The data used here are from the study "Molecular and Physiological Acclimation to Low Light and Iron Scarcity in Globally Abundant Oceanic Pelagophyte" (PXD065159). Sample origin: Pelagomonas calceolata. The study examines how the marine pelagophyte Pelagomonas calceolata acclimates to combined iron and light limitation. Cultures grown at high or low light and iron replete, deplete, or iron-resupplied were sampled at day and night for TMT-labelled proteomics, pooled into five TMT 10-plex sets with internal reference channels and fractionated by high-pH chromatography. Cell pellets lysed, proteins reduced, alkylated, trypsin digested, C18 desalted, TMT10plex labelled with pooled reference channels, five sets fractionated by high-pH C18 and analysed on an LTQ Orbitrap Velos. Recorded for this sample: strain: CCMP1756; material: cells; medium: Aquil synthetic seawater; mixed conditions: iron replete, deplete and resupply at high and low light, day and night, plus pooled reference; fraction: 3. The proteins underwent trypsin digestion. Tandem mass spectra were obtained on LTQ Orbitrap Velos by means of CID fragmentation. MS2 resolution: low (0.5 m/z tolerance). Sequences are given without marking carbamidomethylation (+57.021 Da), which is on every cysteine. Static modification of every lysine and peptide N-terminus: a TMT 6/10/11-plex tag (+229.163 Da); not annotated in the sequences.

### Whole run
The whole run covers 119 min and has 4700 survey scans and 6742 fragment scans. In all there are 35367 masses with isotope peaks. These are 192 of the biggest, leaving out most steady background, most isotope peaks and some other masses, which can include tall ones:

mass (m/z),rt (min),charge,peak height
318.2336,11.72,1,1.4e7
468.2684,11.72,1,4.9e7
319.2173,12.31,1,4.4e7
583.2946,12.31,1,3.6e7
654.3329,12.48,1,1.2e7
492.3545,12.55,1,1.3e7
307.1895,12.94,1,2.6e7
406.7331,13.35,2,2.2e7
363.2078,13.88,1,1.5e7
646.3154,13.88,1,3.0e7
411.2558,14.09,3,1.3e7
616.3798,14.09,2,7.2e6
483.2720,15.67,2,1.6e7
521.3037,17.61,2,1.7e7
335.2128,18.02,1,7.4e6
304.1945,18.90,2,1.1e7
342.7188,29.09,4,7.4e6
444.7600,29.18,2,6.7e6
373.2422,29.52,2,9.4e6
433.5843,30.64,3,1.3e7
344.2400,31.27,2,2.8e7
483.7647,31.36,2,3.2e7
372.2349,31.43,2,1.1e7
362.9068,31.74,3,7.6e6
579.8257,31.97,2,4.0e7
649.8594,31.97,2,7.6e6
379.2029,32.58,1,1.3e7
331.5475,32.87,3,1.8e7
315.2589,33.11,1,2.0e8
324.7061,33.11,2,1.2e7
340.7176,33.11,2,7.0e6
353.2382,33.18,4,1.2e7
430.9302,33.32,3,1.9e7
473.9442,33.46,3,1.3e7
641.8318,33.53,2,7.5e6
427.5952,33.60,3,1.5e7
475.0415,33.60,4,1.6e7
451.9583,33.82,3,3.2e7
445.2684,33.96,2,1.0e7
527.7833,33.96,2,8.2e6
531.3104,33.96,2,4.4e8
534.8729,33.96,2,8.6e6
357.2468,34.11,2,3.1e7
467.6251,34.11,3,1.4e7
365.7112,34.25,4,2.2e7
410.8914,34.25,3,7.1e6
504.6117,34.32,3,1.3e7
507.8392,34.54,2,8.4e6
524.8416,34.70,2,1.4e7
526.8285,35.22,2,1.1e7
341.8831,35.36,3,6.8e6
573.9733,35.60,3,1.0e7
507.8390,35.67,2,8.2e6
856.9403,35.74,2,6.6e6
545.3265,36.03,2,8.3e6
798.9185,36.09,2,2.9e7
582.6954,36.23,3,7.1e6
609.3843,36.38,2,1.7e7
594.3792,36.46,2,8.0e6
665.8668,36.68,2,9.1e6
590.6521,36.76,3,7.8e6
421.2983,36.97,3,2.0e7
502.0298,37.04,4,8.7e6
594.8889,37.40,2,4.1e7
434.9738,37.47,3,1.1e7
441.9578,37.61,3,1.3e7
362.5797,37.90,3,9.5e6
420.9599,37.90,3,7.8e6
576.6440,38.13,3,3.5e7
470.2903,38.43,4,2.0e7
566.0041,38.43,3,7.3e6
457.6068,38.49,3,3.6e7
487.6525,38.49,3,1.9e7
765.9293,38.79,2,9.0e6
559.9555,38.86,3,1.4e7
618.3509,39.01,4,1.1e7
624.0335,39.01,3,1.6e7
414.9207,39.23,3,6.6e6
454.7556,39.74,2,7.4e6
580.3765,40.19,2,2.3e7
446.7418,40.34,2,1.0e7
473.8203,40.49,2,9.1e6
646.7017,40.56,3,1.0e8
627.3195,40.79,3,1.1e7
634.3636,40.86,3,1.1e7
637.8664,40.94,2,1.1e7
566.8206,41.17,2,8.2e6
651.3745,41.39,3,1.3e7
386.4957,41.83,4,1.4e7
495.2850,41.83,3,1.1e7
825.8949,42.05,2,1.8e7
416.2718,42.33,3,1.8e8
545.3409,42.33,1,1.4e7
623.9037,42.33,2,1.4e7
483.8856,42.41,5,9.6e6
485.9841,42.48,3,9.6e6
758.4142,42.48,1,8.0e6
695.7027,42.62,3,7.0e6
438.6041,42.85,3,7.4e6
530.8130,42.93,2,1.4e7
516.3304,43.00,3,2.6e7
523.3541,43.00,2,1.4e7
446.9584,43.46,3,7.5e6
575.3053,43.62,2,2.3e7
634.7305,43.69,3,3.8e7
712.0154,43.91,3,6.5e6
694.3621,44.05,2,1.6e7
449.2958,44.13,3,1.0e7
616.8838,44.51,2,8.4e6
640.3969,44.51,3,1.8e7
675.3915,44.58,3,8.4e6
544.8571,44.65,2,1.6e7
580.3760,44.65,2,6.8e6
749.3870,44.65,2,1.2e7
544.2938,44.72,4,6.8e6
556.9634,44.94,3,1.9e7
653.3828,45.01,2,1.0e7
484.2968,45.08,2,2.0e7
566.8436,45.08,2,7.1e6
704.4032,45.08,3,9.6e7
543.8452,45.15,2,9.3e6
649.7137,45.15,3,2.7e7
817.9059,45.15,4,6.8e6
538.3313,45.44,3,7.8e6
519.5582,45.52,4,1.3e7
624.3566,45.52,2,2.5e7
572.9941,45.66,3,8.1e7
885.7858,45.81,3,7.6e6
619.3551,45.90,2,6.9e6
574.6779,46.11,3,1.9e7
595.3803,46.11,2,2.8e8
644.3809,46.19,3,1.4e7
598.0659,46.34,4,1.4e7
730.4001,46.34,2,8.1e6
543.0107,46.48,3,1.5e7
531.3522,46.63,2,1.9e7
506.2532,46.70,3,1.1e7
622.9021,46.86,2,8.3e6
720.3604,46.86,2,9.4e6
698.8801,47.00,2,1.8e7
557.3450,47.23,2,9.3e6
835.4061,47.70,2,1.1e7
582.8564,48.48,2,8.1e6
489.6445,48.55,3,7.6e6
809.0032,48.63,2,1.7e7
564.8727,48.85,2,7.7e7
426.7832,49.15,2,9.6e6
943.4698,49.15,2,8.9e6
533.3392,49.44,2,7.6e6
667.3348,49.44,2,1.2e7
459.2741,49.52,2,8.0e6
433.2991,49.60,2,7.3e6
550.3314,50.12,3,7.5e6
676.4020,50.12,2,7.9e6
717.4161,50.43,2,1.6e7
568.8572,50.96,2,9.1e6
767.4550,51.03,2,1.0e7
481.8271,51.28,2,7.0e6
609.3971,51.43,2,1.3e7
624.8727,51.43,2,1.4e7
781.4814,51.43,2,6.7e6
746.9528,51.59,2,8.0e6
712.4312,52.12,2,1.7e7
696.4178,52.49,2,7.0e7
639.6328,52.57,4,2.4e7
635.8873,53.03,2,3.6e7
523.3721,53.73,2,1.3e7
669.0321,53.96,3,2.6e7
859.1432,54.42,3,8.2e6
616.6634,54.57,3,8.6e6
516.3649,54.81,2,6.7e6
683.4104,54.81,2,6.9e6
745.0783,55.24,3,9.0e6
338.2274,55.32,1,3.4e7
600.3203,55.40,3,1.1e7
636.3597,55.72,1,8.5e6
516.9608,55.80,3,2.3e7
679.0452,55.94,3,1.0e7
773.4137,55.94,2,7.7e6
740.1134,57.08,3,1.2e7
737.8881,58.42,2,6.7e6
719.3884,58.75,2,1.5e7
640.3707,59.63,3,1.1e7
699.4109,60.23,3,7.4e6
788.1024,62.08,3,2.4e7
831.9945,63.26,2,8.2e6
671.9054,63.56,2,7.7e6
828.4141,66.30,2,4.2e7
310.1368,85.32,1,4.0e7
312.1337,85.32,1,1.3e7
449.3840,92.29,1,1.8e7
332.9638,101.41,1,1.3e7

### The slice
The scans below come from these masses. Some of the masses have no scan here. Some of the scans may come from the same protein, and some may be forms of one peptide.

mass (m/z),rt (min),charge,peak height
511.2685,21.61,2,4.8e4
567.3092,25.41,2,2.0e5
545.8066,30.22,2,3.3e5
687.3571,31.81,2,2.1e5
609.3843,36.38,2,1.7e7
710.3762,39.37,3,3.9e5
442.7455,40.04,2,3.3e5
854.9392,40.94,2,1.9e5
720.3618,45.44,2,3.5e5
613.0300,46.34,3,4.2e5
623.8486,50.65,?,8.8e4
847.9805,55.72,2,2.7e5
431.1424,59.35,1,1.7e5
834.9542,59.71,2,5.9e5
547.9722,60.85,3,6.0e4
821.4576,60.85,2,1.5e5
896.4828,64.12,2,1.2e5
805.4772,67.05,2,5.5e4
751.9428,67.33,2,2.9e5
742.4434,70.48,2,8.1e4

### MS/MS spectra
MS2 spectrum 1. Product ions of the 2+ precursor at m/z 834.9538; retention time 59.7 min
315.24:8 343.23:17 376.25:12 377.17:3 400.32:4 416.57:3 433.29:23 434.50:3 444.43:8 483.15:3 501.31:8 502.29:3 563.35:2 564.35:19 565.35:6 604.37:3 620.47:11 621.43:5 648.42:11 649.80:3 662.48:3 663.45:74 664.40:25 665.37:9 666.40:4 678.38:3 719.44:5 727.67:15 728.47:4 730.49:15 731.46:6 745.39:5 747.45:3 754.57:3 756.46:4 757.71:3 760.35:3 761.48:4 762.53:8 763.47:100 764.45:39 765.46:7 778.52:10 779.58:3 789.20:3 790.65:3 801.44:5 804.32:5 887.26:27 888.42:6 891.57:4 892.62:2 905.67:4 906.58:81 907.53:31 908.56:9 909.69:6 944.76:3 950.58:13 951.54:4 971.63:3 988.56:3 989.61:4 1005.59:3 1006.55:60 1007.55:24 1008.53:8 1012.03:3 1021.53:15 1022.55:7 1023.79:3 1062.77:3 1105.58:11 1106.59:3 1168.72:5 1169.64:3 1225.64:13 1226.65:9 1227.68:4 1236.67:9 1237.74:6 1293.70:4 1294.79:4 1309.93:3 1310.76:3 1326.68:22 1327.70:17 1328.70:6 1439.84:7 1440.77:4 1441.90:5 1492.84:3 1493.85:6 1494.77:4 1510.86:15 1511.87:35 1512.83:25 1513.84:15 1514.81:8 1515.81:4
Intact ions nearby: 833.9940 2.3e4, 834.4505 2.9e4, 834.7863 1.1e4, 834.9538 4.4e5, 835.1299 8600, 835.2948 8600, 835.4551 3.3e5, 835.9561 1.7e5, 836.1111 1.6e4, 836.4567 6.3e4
Annotation:
* 763.47 = b(5)
* 906.58 = y(7)
* 663.45 = y(4)
* 1006.55 = b(8)
* 764.45 = b(5)+i
* 907.53 = y(7)+i
* 664.40 = y(4)+i
* 1007.55 = b(8)+i
* 433.29 = y(2)
* 1326.68 = y(11)
* 564.35 = y(3)
* 1327.70 = y(11)+i
* 343.23 = b(1)
* 1021.53 = y(8)
* 1225.64 = y(10)
* 376.25 = y(1)
* 1105.58 = b(9)
* 620.47 = a(4)
* 648.42 = b(4)
* 778.52 = y(5)
* 1226.65 = y(10)+i
* 1236.67 = b(10)
* 501.31 = b(3)
* 315.24 = a(1)
* 444.43 = b(2)
* 1022.55 = y(8)+i
* 1237.74 = b(10)+i
* 565.35 = y(3)+i
* 745.39 = b(5)-H2O
* 1168.72 = y(9)
* 891.57 = b(7)
* 1293.70 = b(11)
* 761.48 = y(5)-NH3
* 988.56 = b(8)-H2O
* 1169.64 = y(9)+i
* 1106.59 = b(9)+i
* 760.35 = y(5)-H2O
* 377.17 = y(1)+i
* 502.29 = b(3)+i
* 779.58 = y(5)+i
* 892.62 = b(7)+i
Interpretation: LTGFDAGDVMGK
Est. probability: 99%
Source protein: histidine kinase (PCAL00307_LOCUS15212, A0A7S4A0C7)

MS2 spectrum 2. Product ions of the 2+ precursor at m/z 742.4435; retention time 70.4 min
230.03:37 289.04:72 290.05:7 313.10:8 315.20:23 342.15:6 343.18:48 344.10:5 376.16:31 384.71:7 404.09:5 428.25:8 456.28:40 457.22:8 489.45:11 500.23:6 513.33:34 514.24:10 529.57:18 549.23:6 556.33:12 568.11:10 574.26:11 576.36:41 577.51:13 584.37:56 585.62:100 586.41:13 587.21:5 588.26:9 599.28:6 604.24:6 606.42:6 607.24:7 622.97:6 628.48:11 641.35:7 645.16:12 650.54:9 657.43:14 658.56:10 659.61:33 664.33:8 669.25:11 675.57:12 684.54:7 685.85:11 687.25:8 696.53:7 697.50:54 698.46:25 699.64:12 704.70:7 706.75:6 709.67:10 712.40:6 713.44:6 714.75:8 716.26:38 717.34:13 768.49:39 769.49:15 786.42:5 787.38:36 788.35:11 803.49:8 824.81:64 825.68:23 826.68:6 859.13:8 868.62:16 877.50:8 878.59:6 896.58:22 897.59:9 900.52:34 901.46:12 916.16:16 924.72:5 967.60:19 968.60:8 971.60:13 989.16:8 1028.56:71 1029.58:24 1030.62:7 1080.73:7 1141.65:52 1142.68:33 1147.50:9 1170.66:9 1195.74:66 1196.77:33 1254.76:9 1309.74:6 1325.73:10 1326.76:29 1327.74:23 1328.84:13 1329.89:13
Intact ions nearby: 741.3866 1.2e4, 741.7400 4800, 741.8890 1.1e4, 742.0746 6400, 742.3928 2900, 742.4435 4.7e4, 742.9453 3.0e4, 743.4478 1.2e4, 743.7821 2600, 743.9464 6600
Annotation:
* 289.04 = y(3)
* 1028.56 = y(12)
* 1195.74 = b(11)
* 584.37 = b(4)
* 697.50 = b(5)
* 1141.65 = y(13)
* 343.18 = b(1)
* 456.28 = b(2)
* 768.49 = b(6)
* 716.26 = y(8)
* 787.38 = y(9)
* 900.52 = y(10)
* 513.33 = b(3)
* 1142.68 = y(13)+i
* 1196.77 = b(11)+i
* 698.46 = b(5)+i
* 1029.58 = y(12)+i
* 315.20 = a(1)
* 896.58 = b(8)
* 967.60 = b(9)
* 769.49 = b(6)+i
* 971.60 = y(11)
* 717.34 = y(8)+i
* 556.33 = a(4)
* 901.46 = y(10)+i
* 788.35 = y(9)+i
* 514.24 = b(3)+i
* 588.26 = y(6)
* 897.59 = b(8)+i
* 428.25 = a(2)
* 968.60 = b(9)+i
* 457.22 = b(2)+i
* 641.35 = y(7)-H2O
* 1080.73 = b(10)
* 500.23 = y(5)-NH3
* 1309.74 = b(13)
* 404.09 = y(4)
Interpretation: LLGALAGAALDGGR
Est. probability: 99%
Source protein: Uncharacterized protein (PECAL_6P07180, A0A8J2T0N3)

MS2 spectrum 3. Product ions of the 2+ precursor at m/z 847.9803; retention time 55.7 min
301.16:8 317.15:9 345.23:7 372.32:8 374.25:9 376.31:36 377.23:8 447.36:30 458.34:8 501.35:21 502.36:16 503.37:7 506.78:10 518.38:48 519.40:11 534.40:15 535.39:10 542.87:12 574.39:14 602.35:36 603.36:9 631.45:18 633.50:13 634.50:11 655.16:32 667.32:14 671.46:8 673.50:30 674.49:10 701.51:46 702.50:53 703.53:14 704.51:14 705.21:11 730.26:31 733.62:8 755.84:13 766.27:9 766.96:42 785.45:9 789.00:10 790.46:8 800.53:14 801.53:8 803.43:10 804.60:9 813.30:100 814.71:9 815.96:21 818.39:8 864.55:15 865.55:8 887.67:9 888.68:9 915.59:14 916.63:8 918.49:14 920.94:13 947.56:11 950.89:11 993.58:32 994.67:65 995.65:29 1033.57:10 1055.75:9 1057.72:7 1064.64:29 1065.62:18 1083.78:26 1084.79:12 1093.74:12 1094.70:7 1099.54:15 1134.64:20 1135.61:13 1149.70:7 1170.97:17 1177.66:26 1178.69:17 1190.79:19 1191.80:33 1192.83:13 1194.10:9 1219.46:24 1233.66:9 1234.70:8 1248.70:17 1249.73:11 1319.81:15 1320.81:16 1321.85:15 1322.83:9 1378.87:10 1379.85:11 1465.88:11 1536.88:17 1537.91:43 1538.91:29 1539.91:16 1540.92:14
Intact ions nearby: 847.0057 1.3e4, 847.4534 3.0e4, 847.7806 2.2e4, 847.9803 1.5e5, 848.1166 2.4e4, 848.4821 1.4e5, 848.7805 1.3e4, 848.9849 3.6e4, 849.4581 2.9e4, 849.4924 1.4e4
Annotation:
* 994.67 = y(7)
* 702.50 = y(5)
* 518.38 = y(3)
* 701.51 = b(5)
* 602.35 = b(4)
* 376.31 = y(1)
* 993.58 = b(7)
* 447.36 = y(2)
* 673.50 = a(5)
* 1064.64 = b(8)
* 995.65 = y(7)+i
* 1177.66 = b(9)
* 501.35 = y(3)-NH3
* 631.45 = y(4)
* 1065.62 = b(8)+i
* 1248.70 = b(10)
* 1178.69 = b(9)+i
* 1319.81 = b(11)
* 864.55 = b(6)
* 703.53 = y(5)+i
* 574.39 = a(4)
* 1093.74 = y(8)
* 519.40 = y(3)+i
* 1249.73 = b(10)+i
* 1379.85 = y(11)+i
* 1378.87 = y(11)
* 374.25 = b(2)
* 317.15 = b(1)
* 603.36 = b(4)+i
* 865.55 = b(6)+i
* 377.23 = y(1)+i
* 1149.70 = a(9)
* 1094.70 = y(8)+i
Interpretation: SGPMVYEAIAAK
Est. probability: 99%
Source protein: Transmembrane 9 superfamily member (PECAL_5P07140, A0A8J2SYF7)

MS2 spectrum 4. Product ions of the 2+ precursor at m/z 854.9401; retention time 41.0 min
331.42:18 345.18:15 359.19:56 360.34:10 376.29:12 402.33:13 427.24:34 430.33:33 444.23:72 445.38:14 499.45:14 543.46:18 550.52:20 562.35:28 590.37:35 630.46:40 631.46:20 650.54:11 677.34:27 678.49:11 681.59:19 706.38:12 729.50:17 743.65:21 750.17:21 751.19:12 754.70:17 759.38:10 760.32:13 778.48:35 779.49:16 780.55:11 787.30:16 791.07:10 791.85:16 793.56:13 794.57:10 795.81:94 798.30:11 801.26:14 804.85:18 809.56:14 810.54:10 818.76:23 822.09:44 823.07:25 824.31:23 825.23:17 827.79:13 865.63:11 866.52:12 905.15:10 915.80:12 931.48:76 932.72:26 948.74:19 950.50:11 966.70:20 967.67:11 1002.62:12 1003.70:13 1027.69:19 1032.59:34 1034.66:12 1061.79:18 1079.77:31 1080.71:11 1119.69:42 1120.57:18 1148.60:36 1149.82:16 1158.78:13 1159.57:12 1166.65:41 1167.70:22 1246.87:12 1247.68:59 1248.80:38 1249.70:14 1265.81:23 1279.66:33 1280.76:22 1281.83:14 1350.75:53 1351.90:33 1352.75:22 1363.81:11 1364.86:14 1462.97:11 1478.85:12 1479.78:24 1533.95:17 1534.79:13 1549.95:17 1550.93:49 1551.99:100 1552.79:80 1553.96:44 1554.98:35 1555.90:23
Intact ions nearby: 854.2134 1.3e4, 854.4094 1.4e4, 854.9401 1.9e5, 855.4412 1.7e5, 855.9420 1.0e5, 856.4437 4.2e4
Annotation:
* 931.48 = y(9)
* 444.23 = y(4)
* 1247.68 = b(10)-H2O
* 359.19 = b(1)
* 1350.75 = y(13)
* 1119.69 = y(11)
* 1166.65 = b(9)
* 630.46 = y(6)
* 1248.80 = b(10)-H2O+i
* 1148.60 = b(9)-H2O
* 778.48 = b(5)
* 590.37 = b(3)
* 1032.59 = y(10)
* 1351.90 = y(13)+i
* 430.33 = b(2)
* 1279.66 = y(12)
* 562.35 = a(3)
* 677.34 = b(4)
* 1265.81 = b(10)
* 1280.76 = y(12)+i
* 1167.70 = b(9)+i
* 743.65 = y(7)
* 631.46 = y(6)+i
* 1120.57 = y(11)+i
* 543.46 = y(5)
* 779.49 = b(5)+i
* 445.38 = y(4)+i
* 760.32 = b(5)-H2O
* 402.33 = a(2)
* 678.49 = b(4)+i
* 360.34 = b(1)+i
Interpretation: EACSTSTISVPTAR
Est. probability: 99%
Source protein: Uncharacterized protein (PECAL_6P07180, A0A8J2T0N3)

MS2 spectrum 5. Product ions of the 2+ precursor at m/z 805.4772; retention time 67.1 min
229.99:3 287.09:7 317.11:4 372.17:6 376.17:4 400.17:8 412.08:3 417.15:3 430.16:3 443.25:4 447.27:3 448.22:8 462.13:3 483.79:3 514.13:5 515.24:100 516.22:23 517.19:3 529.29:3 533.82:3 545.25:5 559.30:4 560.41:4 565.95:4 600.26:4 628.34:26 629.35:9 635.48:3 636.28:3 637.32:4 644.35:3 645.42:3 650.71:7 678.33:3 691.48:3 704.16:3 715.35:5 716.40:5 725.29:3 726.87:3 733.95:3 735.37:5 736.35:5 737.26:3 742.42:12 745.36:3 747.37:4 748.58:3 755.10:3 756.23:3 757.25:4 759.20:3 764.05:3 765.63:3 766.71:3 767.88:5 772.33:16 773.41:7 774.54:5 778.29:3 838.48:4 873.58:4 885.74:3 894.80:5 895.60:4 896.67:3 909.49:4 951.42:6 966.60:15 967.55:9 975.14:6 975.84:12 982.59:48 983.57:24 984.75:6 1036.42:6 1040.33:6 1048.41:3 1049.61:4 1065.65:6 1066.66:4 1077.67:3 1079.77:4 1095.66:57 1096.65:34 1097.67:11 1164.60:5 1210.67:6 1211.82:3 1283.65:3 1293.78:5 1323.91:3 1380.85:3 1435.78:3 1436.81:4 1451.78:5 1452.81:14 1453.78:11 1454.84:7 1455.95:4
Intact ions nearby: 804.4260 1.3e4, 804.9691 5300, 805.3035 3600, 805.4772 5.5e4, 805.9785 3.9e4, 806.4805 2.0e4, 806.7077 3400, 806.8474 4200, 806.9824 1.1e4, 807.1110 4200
Annotation:
* 515.24 = b(3)
* 1095.66 = y(11)
* 982.59 = y(10)
* 1096.65 = y(11)+i
* 628.34 = b(4)
* 983.57 = y(10)+i
* 516.22 = b(3)+i
* 772.33 = y(8)
* 966.60 = b(8)
* 629.35 = b(4)+i
* 967.55 = b(8)+i
* 400.17 = b(2)
* 773.41 = y(8)+i
* 287.09 = b(1)
* 1065.65 = b(9)
* 1210.67 = y(12)
* 372.17 = a(2)
* 1164.60 = b(10)
* 1293.78 = b(11)
* 715.35 = y(7)
* 545.25 = y(5)
* 317.11 = y(3)
* 838.48 = b(6)
* 1066.66 = b(9)+i
* 600.26 = a(4)
* 1436.81 = b(13)+i
* 1211.82 = y(12)+i
* 1077.67 = y(11)-H2O
* 725.29 = b(5)
* 1435.78 = b(13)
* 644.35 = y(6)
Interpretation: GLDLPLGAVVEAAR
Est. probability: 99%
Source protein: Uncharacterized protein (PCAL00307_LOCUS22446, A0A7S4A866)

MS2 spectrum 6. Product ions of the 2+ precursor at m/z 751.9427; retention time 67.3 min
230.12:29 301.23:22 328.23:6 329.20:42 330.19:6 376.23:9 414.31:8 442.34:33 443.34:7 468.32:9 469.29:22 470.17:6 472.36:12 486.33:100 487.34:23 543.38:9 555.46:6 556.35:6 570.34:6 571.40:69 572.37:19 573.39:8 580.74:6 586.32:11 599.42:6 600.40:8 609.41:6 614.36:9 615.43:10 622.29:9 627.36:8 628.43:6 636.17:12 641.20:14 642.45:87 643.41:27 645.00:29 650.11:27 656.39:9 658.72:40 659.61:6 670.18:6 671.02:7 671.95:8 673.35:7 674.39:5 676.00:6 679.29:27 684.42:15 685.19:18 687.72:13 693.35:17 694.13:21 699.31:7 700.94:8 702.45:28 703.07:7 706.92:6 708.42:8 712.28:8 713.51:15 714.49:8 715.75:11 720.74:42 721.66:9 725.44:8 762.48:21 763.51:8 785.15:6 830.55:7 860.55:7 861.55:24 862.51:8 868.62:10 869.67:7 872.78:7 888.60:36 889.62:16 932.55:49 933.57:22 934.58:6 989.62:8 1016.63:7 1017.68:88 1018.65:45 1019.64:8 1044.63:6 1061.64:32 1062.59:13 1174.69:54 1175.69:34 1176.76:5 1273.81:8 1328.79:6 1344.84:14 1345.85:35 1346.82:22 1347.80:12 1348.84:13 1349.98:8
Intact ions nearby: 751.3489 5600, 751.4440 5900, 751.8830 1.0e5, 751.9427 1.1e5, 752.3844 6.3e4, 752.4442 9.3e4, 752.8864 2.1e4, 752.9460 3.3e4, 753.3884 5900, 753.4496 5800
Annotation:
* 486.33 = y(4)
* 1017.68 = b(7)
* 642.45 = b(4)
* 571.40 = b(3)
* 1174.69 = y(10)
* 932.55 = y(8)
* 1018.65 = b(7)+i
* 329.20 = b(1)
* 888.60 = b(6)
* 1175.69 = y(10)+i
* 442.34 = b(2)
* 1061.64 = y(9)
* 643.41 = b(4)+i
* 861.55 = y(7)
* 487.34 = y(4)+i
* 469.29 = y(4)-NH3
* 301.23 = a(1)
* 933.57 = y(8)+i
* 762.48 = y(6)
* 572.37 = b(3)+i
* 889.62 = b(6)+i
* 713.51 = a(5)
* 1062.59 = y(9)+i
* 615.43 = y(5)
* 468.32 = y(4)-H2O
* 543.38 = a(3)
* 614.36 = a(4)
* 763.51 = y(6)+i
* 989.62 = a(7)
* 862.51 = y(7)+i
* 414.31 = a(2)
* 860.55 = a(6)
* 443.34 = b(2)+i
* 1044.63 = y(9)-NH3
* 470.17 = y(4)-NH3+i
* 1328.79 = b(10)
Interpretation: VLEAVFEPTLR
Est. probability: 99%
Source protein: Importin N-terminal domain-containing protein (PECAL_5P21900, A0A8J2X2G4)

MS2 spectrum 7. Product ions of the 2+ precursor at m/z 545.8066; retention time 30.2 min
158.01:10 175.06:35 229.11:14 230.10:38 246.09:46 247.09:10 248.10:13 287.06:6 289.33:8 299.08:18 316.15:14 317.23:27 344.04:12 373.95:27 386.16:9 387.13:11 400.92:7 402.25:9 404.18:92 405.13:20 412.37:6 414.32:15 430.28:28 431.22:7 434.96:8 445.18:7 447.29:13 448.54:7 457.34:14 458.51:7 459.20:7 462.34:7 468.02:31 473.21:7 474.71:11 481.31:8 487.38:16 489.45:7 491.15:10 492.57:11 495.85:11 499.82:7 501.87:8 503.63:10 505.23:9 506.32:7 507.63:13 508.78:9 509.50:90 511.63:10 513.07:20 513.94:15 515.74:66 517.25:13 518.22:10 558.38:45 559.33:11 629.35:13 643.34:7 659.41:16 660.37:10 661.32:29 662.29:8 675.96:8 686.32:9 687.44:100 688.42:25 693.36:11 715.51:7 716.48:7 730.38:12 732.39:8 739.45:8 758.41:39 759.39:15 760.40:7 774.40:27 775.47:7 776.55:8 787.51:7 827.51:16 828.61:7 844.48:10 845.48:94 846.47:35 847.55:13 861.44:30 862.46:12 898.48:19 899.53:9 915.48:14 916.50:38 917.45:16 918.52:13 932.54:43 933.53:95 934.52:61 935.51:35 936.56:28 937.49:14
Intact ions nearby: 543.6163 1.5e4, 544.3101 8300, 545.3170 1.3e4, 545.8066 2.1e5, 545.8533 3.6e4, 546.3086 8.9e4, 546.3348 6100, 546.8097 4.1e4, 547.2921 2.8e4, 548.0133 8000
Annotation:
* 687.44 = b(4)
* 845.48 = b(6)
* 404.18 = y(4)
* 246.09 = y(2)
* 558.38 = b(3)
* 758.41 = b(5)
* 916.50 = b(7)
* 175.06 = y(1)
* 846.47 = b(6)+i
* 661.32 = y(6)
* 430.28 = b(2)
* 317.23 = b(1)
* 774.40 = y(7)
* 688.42 = b(4)+i
* 405.13 = y(4)+i
* 898.48 = b(7)-H2O
* 917.45 = b(7)+i
* 827.51 = b(6)-H2O
* 759.39 = b(5)+i
* 229.11 = y(2)-NH3
* 316.15 = y(3)-NH3
* 559.33 = b(3)+i
* 899.53 = b(7)-H2O+i
* 402.25 = a(2)
* 662.29 = y(6)+i
* 828.61 = b(6)-H2O+i
* 643.34 = y(6)-H2O
* 431.22 = b(2)+i
* 775.47 = y(7)+i
* 412.37 = b(2)-H2O
Interpretation: SLQEASAR
Est. probability: 99%
Source protein: WW domain-containing protein (PECAL_2P14990, A0A8J2SEP8)

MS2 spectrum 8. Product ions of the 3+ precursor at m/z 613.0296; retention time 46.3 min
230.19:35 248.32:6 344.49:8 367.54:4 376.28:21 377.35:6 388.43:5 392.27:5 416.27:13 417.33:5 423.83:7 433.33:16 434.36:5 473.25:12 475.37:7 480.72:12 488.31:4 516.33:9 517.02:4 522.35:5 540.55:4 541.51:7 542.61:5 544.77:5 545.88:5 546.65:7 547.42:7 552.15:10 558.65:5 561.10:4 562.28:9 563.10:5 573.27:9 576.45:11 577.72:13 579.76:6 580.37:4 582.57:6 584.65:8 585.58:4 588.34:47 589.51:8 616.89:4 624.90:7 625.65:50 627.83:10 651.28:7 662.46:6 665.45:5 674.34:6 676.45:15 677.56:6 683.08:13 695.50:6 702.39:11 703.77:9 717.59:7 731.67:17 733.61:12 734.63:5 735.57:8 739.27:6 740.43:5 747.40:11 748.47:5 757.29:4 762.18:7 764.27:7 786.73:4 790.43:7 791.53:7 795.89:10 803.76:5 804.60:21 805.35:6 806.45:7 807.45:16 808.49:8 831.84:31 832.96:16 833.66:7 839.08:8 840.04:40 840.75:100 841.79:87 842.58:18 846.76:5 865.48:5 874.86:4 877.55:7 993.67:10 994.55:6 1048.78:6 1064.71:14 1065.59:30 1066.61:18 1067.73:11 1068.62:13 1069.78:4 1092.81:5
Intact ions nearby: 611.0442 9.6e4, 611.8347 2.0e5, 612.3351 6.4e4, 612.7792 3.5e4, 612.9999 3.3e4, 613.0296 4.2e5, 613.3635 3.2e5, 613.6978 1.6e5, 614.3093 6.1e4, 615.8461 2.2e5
Annotation:
* 625.65 = y(7)²⁺
* 588.34 = b(3)
* 376.28 = y(1)
* 731.67 = b(9)²⁺
* 683.08 = y(8)²⁺
* 733.61 = y(2)
* 473.25 = b(2)
* 747.40 = y(9)²⁺
* 552.15 = y(6)²⁺
* 516.33 = y(5)²⁺
* 589.51 = b(3)+i
* 877.55 = b(6)
* 806.45 = b(5)
* 377.35 = y(1)+i
* 734.63 = y(2)+i
* 846.76 = y(3)
Interpretation: NEDFAANLKK
Est. probability: 99%
Source protein: Tetratricopeptide repeat protein (PECAL_3P09880, A0A8J2WYH1)

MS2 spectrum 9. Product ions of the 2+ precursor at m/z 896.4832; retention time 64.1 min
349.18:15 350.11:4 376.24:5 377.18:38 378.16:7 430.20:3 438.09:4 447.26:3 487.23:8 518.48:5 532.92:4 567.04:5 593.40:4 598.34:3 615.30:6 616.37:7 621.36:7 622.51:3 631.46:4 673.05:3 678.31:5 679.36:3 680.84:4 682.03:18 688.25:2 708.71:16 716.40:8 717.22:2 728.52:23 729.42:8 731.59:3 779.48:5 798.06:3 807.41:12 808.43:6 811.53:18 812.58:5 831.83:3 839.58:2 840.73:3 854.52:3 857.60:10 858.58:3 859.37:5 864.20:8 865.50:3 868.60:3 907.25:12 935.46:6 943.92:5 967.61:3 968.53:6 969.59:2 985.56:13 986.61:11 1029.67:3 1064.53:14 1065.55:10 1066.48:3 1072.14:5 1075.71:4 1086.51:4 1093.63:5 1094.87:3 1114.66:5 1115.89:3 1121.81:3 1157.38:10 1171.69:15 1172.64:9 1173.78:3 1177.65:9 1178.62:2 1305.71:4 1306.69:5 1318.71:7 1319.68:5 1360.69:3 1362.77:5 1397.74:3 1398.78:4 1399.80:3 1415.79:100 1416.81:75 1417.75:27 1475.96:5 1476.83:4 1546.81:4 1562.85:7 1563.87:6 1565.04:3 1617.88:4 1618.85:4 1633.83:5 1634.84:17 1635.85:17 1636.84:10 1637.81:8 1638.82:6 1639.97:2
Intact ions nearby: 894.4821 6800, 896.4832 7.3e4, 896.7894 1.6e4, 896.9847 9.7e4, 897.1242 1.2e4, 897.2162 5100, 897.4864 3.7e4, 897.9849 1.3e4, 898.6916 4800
Annotation:
* 1415.79 = y(13)
* 1416.81 = y(13)+i
* 377.18 = b(1)
* 728.52 = y(7)
* 708.71 = y(13)²⁺
* 1171.69 = y(11)
* 349.18 = a(1)
* 1064.53 = b(7)
* 985.56 = y(9)
* 807.41 = b(5)
* 1065.55 = b(7)+i
* 857.60 = y(8)
* 1172.64 = y(11)+i
* 1177.65 = b(8)
* 487.23 = y(5)
* 729.42 = y(7)+i
* 1318.71 = y(12)
* 378.16 = b(1)+i
* 621.36 = b(3)
* 615.30 = y(6)
* 935.46 = b(6)
* 968.53 = y(9)-NH3
* 808.43 = b(5)+i
* 1114.66 = y(10)
* 779.48 = a(5)
* 1362.77 = b(10)
* 1319.68 = y(12)+i
* 1546.81 = b(12)
* 1617.88 = b(13)
* 1398.78 = y(13)-NH3
* 593.40 = a(3)
* 1618.85 = b(13)+i
* 1305.71 = b(9)
* 858.58 = y(8)+i
* 1399.80 = y(13)-NH3+i
* 622.51 = b(3)+i
* 967.61 = y(9)-H2O
* 598.34 = y(6)-NH3
* 1397.74 = y(13)-H2O
* 1178.62 = b(8)+i
* 969.59 = y(9)-NH3+i
* 839.58 = y(8)-H2O
Interpretation: FPFGEQELQGIAAR
Est. probability: 99%
Source protein: Aminoacyl-transfer RNA synthetases class-II family profile domain-containing protein (PECAL_2P19730, A0A8J2X061)

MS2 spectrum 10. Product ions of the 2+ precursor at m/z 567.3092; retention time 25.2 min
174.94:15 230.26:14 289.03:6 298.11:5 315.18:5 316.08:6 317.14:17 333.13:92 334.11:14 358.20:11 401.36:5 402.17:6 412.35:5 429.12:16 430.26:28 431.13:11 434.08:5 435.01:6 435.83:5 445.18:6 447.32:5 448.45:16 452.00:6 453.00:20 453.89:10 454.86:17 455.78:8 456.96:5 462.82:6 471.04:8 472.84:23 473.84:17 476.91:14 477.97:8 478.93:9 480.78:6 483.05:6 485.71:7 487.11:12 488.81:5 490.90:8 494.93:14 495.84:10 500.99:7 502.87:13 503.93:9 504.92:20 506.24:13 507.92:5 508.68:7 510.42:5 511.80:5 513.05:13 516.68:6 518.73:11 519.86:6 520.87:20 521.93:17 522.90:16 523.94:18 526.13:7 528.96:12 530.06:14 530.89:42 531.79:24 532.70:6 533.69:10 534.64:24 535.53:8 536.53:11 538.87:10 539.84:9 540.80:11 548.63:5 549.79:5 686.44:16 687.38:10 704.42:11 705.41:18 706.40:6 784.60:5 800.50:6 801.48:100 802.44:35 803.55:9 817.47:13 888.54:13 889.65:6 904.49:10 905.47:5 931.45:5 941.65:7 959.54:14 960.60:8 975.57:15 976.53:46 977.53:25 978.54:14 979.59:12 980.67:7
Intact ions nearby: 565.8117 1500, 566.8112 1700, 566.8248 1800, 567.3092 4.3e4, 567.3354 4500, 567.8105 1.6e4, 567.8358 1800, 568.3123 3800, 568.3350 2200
Annotation:
* 801.48 = b(5)
* 333.13 = y(3)
* 802.44 = b(5)+i
* 430.26 = b(2)
* 317.14 = b(1)
* 686.44 = b(4)
* 174.94 = y(1)
* 959.54 = b(7)
* 817.47 = y(7)
* 888.54 = b(6)
* 704.42 = y(6)
* 960.60 = b(7)+i
* 316.08 = y(3)-NH3
* 402.17 = a(2)
* 889.65 = b(6)+i
* 315.18 = y(3)-H2O
* 412.35 = b(2)-H2O
* 931.45 = a(7)
Interpretation: SLQQDSAR
Est. probability: 95%
Source protein: WW domain-containing protein (PECAL_2P14990, A0A8J2SEP8)

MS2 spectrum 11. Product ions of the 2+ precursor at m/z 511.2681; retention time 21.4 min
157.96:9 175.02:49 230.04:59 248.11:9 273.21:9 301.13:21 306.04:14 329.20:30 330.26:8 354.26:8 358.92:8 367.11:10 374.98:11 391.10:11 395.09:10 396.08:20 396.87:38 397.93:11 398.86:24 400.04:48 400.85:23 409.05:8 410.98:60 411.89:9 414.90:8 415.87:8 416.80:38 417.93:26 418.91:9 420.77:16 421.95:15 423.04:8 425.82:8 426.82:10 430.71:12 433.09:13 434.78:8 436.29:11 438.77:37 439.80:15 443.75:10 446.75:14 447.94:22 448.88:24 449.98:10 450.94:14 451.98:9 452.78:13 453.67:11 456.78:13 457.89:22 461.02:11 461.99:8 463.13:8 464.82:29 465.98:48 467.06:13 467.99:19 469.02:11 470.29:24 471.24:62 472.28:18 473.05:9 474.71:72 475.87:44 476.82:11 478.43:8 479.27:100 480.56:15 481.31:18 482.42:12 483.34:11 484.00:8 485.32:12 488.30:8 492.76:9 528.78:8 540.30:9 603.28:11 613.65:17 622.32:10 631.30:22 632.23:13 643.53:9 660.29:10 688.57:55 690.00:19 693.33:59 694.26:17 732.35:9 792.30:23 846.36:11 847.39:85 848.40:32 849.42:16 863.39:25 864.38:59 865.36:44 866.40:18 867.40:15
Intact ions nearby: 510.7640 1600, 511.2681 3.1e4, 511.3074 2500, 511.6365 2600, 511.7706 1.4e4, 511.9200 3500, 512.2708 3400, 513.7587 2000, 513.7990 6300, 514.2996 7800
Annotation:
* 847.39 = b(6)
* 471.24 = b(3)
* 693.33 = y(6)
* 175.02 = y(1)
* 848.40 = b(6)+i
* 329.20 = b(1)
* 631.30 = b(4)
* 301.13 = a(1)
* 472.28 = b(3)+i
* 694.26 = y(6)+i
* 391.10 = y(3)
* 732.35 = b(5)
Interpretation: VAACTDR
Est. probability: 95%
Source protein: Uncharacterized protein (PECAL_6P07180, A0A8J2T0N3)

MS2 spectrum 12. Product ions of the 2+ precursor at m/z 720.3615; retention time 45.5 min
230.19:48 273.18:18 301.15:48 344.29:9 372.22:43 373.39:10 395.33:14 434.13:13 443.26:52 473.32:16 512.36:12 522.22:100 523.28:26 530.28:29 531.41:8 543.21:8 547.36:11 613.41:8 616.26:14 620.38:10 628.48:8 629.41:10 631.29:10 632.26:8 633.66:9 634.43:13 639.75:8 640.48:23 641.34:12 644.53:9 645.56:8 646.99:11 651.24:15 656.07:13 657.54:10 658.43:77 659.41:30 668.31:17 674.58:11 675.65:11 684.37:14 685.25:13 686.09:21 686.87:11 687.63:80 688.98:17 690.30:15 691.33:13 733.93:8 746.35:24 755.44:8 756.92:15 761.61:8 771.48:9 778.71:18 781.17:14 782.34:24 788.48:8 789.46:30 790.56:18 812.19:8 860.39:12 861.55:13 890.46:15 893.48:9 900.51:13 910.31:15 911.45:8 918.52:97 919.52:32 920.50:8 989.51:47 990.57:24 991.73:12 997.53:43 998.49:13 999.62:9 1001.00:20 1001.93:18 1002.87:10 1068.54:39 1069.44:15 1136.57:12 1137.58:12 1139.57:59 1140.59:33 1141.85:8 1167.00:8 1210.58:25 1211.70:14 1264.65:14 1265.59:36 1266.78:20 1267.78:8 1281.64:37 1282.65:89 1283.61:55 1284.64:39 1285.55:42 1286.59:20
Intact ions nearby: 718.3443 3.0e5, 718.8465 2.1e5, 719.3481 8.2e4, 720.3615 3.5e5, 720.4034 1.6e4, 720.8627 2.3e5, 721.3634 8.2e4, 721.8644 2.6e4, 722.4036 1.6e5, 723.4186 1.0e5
Annotation:
* 522.22 = y(4)
* 918.52 = b(7)
* 658.43 = b(5)
* 1139.57 = y(10)
* 443.26 = b(3)
* 301.15 = b(1)
* 989.51 = b(8)
* 997.53 = y(8)
* 372.22 = b(2)
* 1068.54 = y(9)
* 1265.59 = b(10)
* 1140.59 = y(10)+i
* 919.52 = b(7)+i
* 789.46 = b(6)
* 659.41 = b(5)+i
* 530.28 = b(4)
* 523.28 = y(4)+i
* 782.34 = y(6)
* 990.57 = b(8)+i
* 640.48 = b(5)-H2O
* 1266.78 = b(10)+i
* 273.18 = a(1)
* 790.56 = b(6)+i
* 1069.44 = y(9)+i
* 910.31 = y(7)
* 651.24 = y(5)
* 900.51 = b(7)-H2O
* 998.49 = y(8)+i
* 1136.57 = b(9)
* 512.36 = b(4)-H2O
* 373.39 = b(2)+i
* 771.48 = b(6)-H2O
* 344.29 = a(2)
* 531.41 = b(4)+i
* 911.45 = y(7)+i
Interpretation: AAASQMEAFER
Est. probability: 99%
Source protein: Uncharacterized protein (PECAL_3P17620, A0A8J2SJN4)

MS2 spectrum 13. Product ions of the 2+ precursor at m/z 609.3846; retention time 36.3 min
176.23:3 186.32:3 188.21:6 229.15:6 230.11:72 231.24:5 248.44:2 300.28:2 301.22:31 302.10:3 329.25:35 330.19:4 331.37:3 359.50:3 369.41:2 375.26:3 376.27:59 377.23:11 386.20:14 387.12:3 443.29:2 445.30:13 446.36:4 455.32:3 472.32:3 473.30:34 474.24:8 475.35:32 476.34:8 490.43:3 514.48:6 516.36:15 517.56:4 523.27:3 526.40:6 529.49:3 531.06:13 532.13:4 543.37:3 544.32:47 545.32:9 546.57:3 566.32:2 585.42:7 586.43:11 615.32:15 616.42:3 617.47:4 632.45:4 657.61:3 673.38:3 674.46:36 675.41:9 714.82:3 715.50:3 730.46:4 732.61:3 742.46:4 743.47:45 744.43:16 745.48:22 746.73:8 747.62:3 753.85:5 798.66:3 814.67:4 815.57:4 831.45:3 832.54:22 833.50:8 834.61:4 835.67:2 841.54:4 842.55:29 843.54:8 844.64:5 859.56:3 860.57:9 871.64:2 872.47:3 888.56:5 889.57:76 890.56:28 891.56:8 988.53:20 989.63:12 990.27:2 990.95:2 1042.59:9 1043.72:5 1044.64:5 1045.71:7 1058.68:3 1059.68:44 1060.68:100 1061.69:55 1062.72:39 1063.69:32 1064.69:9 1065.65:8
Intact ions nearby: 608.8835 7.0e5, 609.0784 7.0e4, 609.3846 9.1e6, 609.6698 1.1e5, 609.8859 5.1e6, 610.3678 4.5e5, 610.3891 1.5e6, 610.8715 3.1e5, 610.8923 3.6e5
Annotation:
* 889.57 = y(7)
* 376.27 = y(1)
* 544.32 = b(4)
* 743.47 = b(6)
* 674.46 = y(4)
* 329.25 = b(1)
* 473.30 = b(3)
* 475.35 = y(2)
* 301.22 = a(1)
* 842.55 = b(7)
* 890.56 = y(7)+i
* 745.48 = y(5)
* 832.54 = y(6)
* 744.43 = b(6)+i
* 516.36 = a(4)
* 615.32 = b(5)
* 386.20 = b(2)
* 445.30 = a(3)
* 377.23 = y(1)+i
* 586.43 = y(3)-NH3
* 675.41 = y(4)+i
* 545.32 = b(4)+i
* 476.34 = y(2)+i
* 833.50 = y(6)+i
* 474.24 = b(3)+i
* 843.54 = b(7)+i
* 585.42 = y(3)-H2O
* 526.40 = b(4)-H2O
* 616.42 = b(5)+i
* 455.32 = b(3)-H2O
* 387.12 = b(2)+i
* 872.47 = y(7)-NH3
Interpretation: VGSAAQVK
Est. probability: 99%
Source protein: ATP synthase subunit alpha (PECAL_4P00780, A0A8J2SM38)

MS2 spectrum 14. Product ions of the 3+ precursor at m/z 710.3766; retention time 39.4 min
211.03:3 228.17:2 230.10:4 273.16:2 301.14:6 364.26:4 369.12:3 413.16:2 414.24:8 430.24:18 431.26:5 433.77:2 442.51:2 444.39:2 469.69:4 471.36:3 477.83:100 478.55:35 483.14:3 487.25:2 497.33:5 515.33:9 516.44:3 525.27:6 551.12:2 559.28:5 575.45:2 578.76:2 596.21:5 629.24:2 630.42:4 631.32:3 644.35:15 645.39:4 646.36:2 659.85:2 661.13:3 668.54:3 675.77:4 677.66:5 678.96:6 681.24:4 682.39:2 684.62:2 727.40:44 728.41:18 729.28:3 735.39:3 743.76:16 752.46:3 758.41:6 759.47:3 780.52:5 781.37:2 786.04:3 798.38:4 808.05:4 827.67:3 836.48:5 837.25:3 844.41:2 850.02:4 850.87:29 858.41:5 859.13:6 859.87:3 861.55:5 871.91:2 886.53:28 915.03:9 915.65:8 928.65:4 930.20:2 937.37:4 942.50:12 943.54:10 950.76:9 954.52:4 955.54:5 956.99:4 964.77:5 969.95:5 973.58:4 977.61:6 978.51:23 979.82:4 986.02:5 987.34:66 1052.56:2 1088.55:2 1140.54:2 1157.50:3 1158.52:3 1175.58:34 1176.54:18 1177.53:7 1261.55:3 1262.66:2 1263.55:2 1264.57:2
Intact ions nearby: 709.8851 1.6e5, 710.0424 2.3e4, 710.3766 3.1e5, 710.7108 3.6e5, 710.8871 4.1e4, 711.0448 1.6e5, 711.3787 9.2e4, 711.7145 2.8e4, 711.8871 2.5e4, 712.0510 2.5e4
Annotation:
* 477.83 = y(9)²⁺
* 727.40 = y(7)
* 1175.58 = b(9)
* 850.87 = b(14)²⁺
* 886.53 = b(6)
* 1176.54 = b(9)+i
* 728.41 = y(7)+i
* 430.24 = y(4)
* 743.76 = y(14)²⁺
* 644.35 = b(4)
* 942.50 = b(16)²⁺
* 915.03 = y(17)²⁺
* 515.33 = b(3)
* 414.24 = b(2)
* 301.14 = b(1)
* 758.41 = b(5)
* 497.33 = b(3)-H2O
* 431.26 = y(4)+i
* 955.54 = b(7)-H2O
* 559.28 = y(5)
* 645.39 = b(4)+i
* 954.52 = y(9)
* 973.58 = b(7)
* 630.42 = y(6)
* 516.44 = b(3)+i
* 759.47 = b(5)+i
* 578.76 = y(11)²⁺
* 273.16 = a(1)
* 228.17 = y(2)-H2O
Interpretation: ALTENQSSDARPAEALAR
Est. probability: 99%
Source protein: Uncharacterized protein (PECAL_6P07180, A0A8J2T0N3)

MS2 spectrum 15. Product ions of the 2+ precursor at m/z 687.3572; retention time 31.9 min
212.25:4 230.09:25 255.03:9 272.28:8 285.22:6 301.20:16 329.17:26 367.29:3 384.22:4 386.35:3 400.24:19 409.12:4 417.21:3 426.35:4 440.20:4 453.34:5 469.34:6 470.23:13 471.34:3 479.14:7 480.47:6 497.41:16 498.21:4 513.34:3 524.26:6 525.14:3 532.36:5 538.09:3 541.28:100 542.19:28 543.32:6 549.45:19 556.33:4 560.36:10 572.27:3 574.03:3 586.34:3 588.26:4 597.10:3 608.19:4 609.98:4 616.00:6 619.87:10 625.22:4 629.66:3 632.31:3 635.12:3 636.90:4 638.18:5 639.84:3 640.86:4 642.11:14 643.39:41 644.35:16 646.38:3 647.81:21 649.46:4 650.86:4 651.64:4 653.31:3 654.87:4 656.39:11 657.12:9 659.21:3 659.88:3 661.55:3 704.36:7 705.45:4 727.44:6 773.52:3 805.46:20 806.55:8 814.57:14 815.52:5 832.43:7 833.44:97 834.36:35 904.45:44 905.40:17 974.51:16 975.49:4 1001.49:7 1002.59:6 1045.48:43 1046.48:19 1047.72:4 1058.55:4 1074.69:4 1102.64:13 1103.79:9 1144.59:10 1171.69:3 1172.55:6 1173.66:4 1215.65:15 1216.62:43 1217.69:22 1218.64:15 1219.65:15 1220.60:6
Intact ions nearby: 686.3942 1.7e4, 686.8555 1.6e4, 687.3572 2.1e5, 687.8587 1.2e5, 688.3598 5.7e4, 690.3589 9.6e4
Annotation:
* 541.28 = y(5)
* 833.44 = b(6)
* 904.45 = b(7)
* 1045.48 = y(10)
* 834.36 = b(6)+i
* 542.19 = y(5)+i
* 329.17 = b(1)
* 805.46 = a(6)
* 1046.48 = y(10)+i
* 400.24 = b(2)
* 905.40 = b(7)+i
* 974.51 = y(9)
* 301.20 = a(1)
* 1102.64 = b(9)
* 470.23 = y(4)
* 560.36 = b(3)
* 1103.79 = b(9)+i
* 272.28 = y(2)
* 1001.49 = b(8)
* 704.36 = b(5)
* 524.26 = y(5)-NH3
* 727.44 = y(7)
* 1002.59 = b(8)+i
* 453.34 = y(4)-NH3
* 532.36 = a(3)
* 975.49 = y(9)+i
* 653.31 = y(6)-NH3
* 471.34 = y(4)+i
Interpretation: VACSGEAPTPR
Est. probability: 99%
Source protein: Uncharacterized protein (PECAL_2P19400, A0A8J2SKS0)

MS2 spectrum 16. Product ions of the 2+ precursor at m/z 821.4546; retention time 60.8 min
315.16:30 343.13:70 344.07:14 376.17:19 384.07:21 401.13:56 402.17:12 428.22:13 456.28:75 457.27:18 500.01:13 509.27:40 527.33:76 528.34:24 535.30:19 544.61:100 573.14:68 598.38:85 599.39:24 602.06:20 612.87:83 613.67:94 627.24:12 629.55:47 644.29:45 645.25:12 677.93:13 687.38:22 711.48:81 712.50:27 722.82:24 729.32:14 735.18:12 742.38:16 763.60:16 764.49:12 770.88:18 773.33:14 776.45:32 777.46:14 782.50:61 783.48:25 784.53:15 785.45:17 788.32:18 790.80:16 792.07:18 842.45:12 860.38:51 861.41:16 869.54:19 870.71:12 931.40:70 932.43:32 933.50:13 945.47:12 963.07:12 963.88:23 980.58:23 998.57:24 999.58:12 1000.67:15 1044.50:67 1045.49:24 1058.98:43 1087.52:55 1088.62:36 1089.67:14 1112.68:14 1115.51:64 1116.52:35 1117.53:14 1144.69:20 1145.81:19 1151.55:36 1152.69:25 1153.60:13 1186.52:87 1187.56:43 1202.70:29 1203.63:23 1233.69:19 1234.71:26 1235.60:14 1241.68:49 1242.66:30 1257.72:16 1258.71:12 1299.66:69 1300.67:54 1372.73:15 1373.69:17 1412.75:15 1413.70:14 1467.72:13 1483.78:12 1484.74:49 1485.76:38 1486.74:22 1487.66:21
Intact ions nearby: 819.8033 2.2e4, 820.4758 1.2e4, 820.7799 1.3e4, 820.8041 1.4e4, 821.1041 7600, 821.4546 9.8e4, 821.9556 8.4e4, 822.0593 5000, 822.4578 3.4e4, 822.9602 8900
Annotation:
* 1186.52 = y(11)
* 598.38 = b(4)
* 711.48 = b(5)
* 527.33 = b(3)
* 456.28 = b(2)
* 343.13 = b(1)
* 931.40 = y(8)
* 1299.66 = y(12)
* 1044.50 = y(9)
* 1115.51 = y(10)
* 782.50 = b(6)
* 401.13 = y(3)
* 1300.67 = y(12)+i
* 860.38 = y(7)
* 1241.68 = b(10)
* 644.29 = y(5)
* 1187.56 = y(11)+i
* 509.27 = b(3)-H2O
* 1116.52 = y(10)+i
* 932.43 = y(8)+i
* 315.16 = a(1)
* 1242.66 = b(10)+i
* 712.50 = b(5)+i
* 783.48 = b(6)+i
* 528.34 = b(3)+i
* 1045.49 = y(9)+i
* 998.57 = b(8)
* 599.39 = b(4)+i
* 980.58 = b(8)-H2O
* 869.54 = b(7)
* 457.27 = b(2)+i
* 861.41 = y(7)+i
* 1112.68 = b(9)
* 773.33 = y(6)
* 1467.72 = b(12)
* 428.22 = a(2)
* 402.17 = y(3)+i
* 999.58 = b(8)+i
* 870.71 = b(7)+i
* 645.25 = y(5)+i
* 627.24 = y(5)-NH3
Interpretation: LLAALASENEPER
Est. probability: 99%
Source protein: Uncharacterized protein (PECAL_6P07180, A0A8J2T0N3)

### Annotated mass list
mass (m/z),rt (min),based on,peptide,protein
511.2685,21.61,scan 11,VAACTDR,Uncharacterized protein (A0A8J2T0N3)
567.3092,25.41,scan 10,SLQQDSAR,WW domain-containing protein (A0A8J2SEP8)
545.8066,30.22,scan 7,SLQEASAR,WW domain-containing protein (A0A8J2SEP8)
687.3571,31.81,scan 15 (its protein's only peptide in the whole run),VACSGEAPTPR,Uncharacterized protein (A0A8J2SKS0) (rests on one peptide)
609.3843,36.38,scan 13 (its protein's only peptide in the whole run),VGSAAQVK,ATP synthase subunit alpha (A0A8J2SM38) (rests on one peptide)
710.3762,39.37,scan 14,ALTENQSSDARPAEALAR,Uncharacterized protein (A0A8J2T0N3)
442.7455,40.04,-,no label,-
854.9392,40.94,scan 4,EACSTSTISVPTAR,Uncharacterized protein (A0A8J2T0N3)
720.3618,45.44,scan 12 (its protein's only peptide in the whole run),AAASQMEAFER,Uncharacterized protein (A0A8J2SJN4) (rests on one peptide)
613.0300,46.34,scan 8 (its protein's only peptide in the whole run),NEDFAANLKK,Tetratricopeptide repeat protein (A0A8J2WYH1) (rests on one peptide)
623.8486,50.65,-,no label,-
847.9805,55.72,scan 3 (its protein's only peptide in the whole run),SGPMVYEAIAAK,Transmembrane 9 superfamily member (A0A8J2SYF7) (rests on one peptide)
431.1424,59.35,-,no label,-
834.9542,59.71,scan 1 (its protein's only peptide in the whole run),LTGFDAGDVMGK,histidine kinase (A0A7S4A0C7) (rests on one peptide)
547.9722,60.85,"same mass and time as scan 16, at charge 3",LLAALASENEPER,Uncharacterized protein (A0A8J2T0N3)
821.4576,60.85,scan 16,LLAALASENEPER,Uncharacterized protein (A0A8J2T0N3)
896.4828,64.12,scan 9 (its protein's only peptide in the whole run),FPFGEQELQGIAAR,Aminoacyl-transfer RNA synthetases class-II family profile domain-containing protein (A0A8J2X061) (rests on one peptide)
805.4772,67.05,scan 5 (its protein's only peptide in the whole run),GLDLPLGAVVEAAR,Uncharacterized protein (A0A7S4A866) (rests on one peptide)
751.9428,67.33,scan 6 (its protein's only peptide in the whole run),VLEAVFEPTLR,Importin N-terminal domain-containing protein (A0A8J2X2G4) (rests on one peptide)
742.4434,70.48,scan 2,LLGALAGAALDGGR,Uncharacterized protein (A0A8J2T0N3)

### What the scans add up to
- Scans 2, 4, 11, 14 and 16: 5 peptides of Uncharacterized protein (PECAL_6P07180, A0A8J2T0N3). These scans cover residues 1051-1064, 1087-1093, 1203-1216, 1407-1424 and 1719-1731 of its 1895 residues.
- Scans 7 and 10: 2 peptides of WW domain-containing protein (PECAL_2P14990, A0A8J2SEP8). These scans cover residues 493-500 and 837-844 of its 914 residues.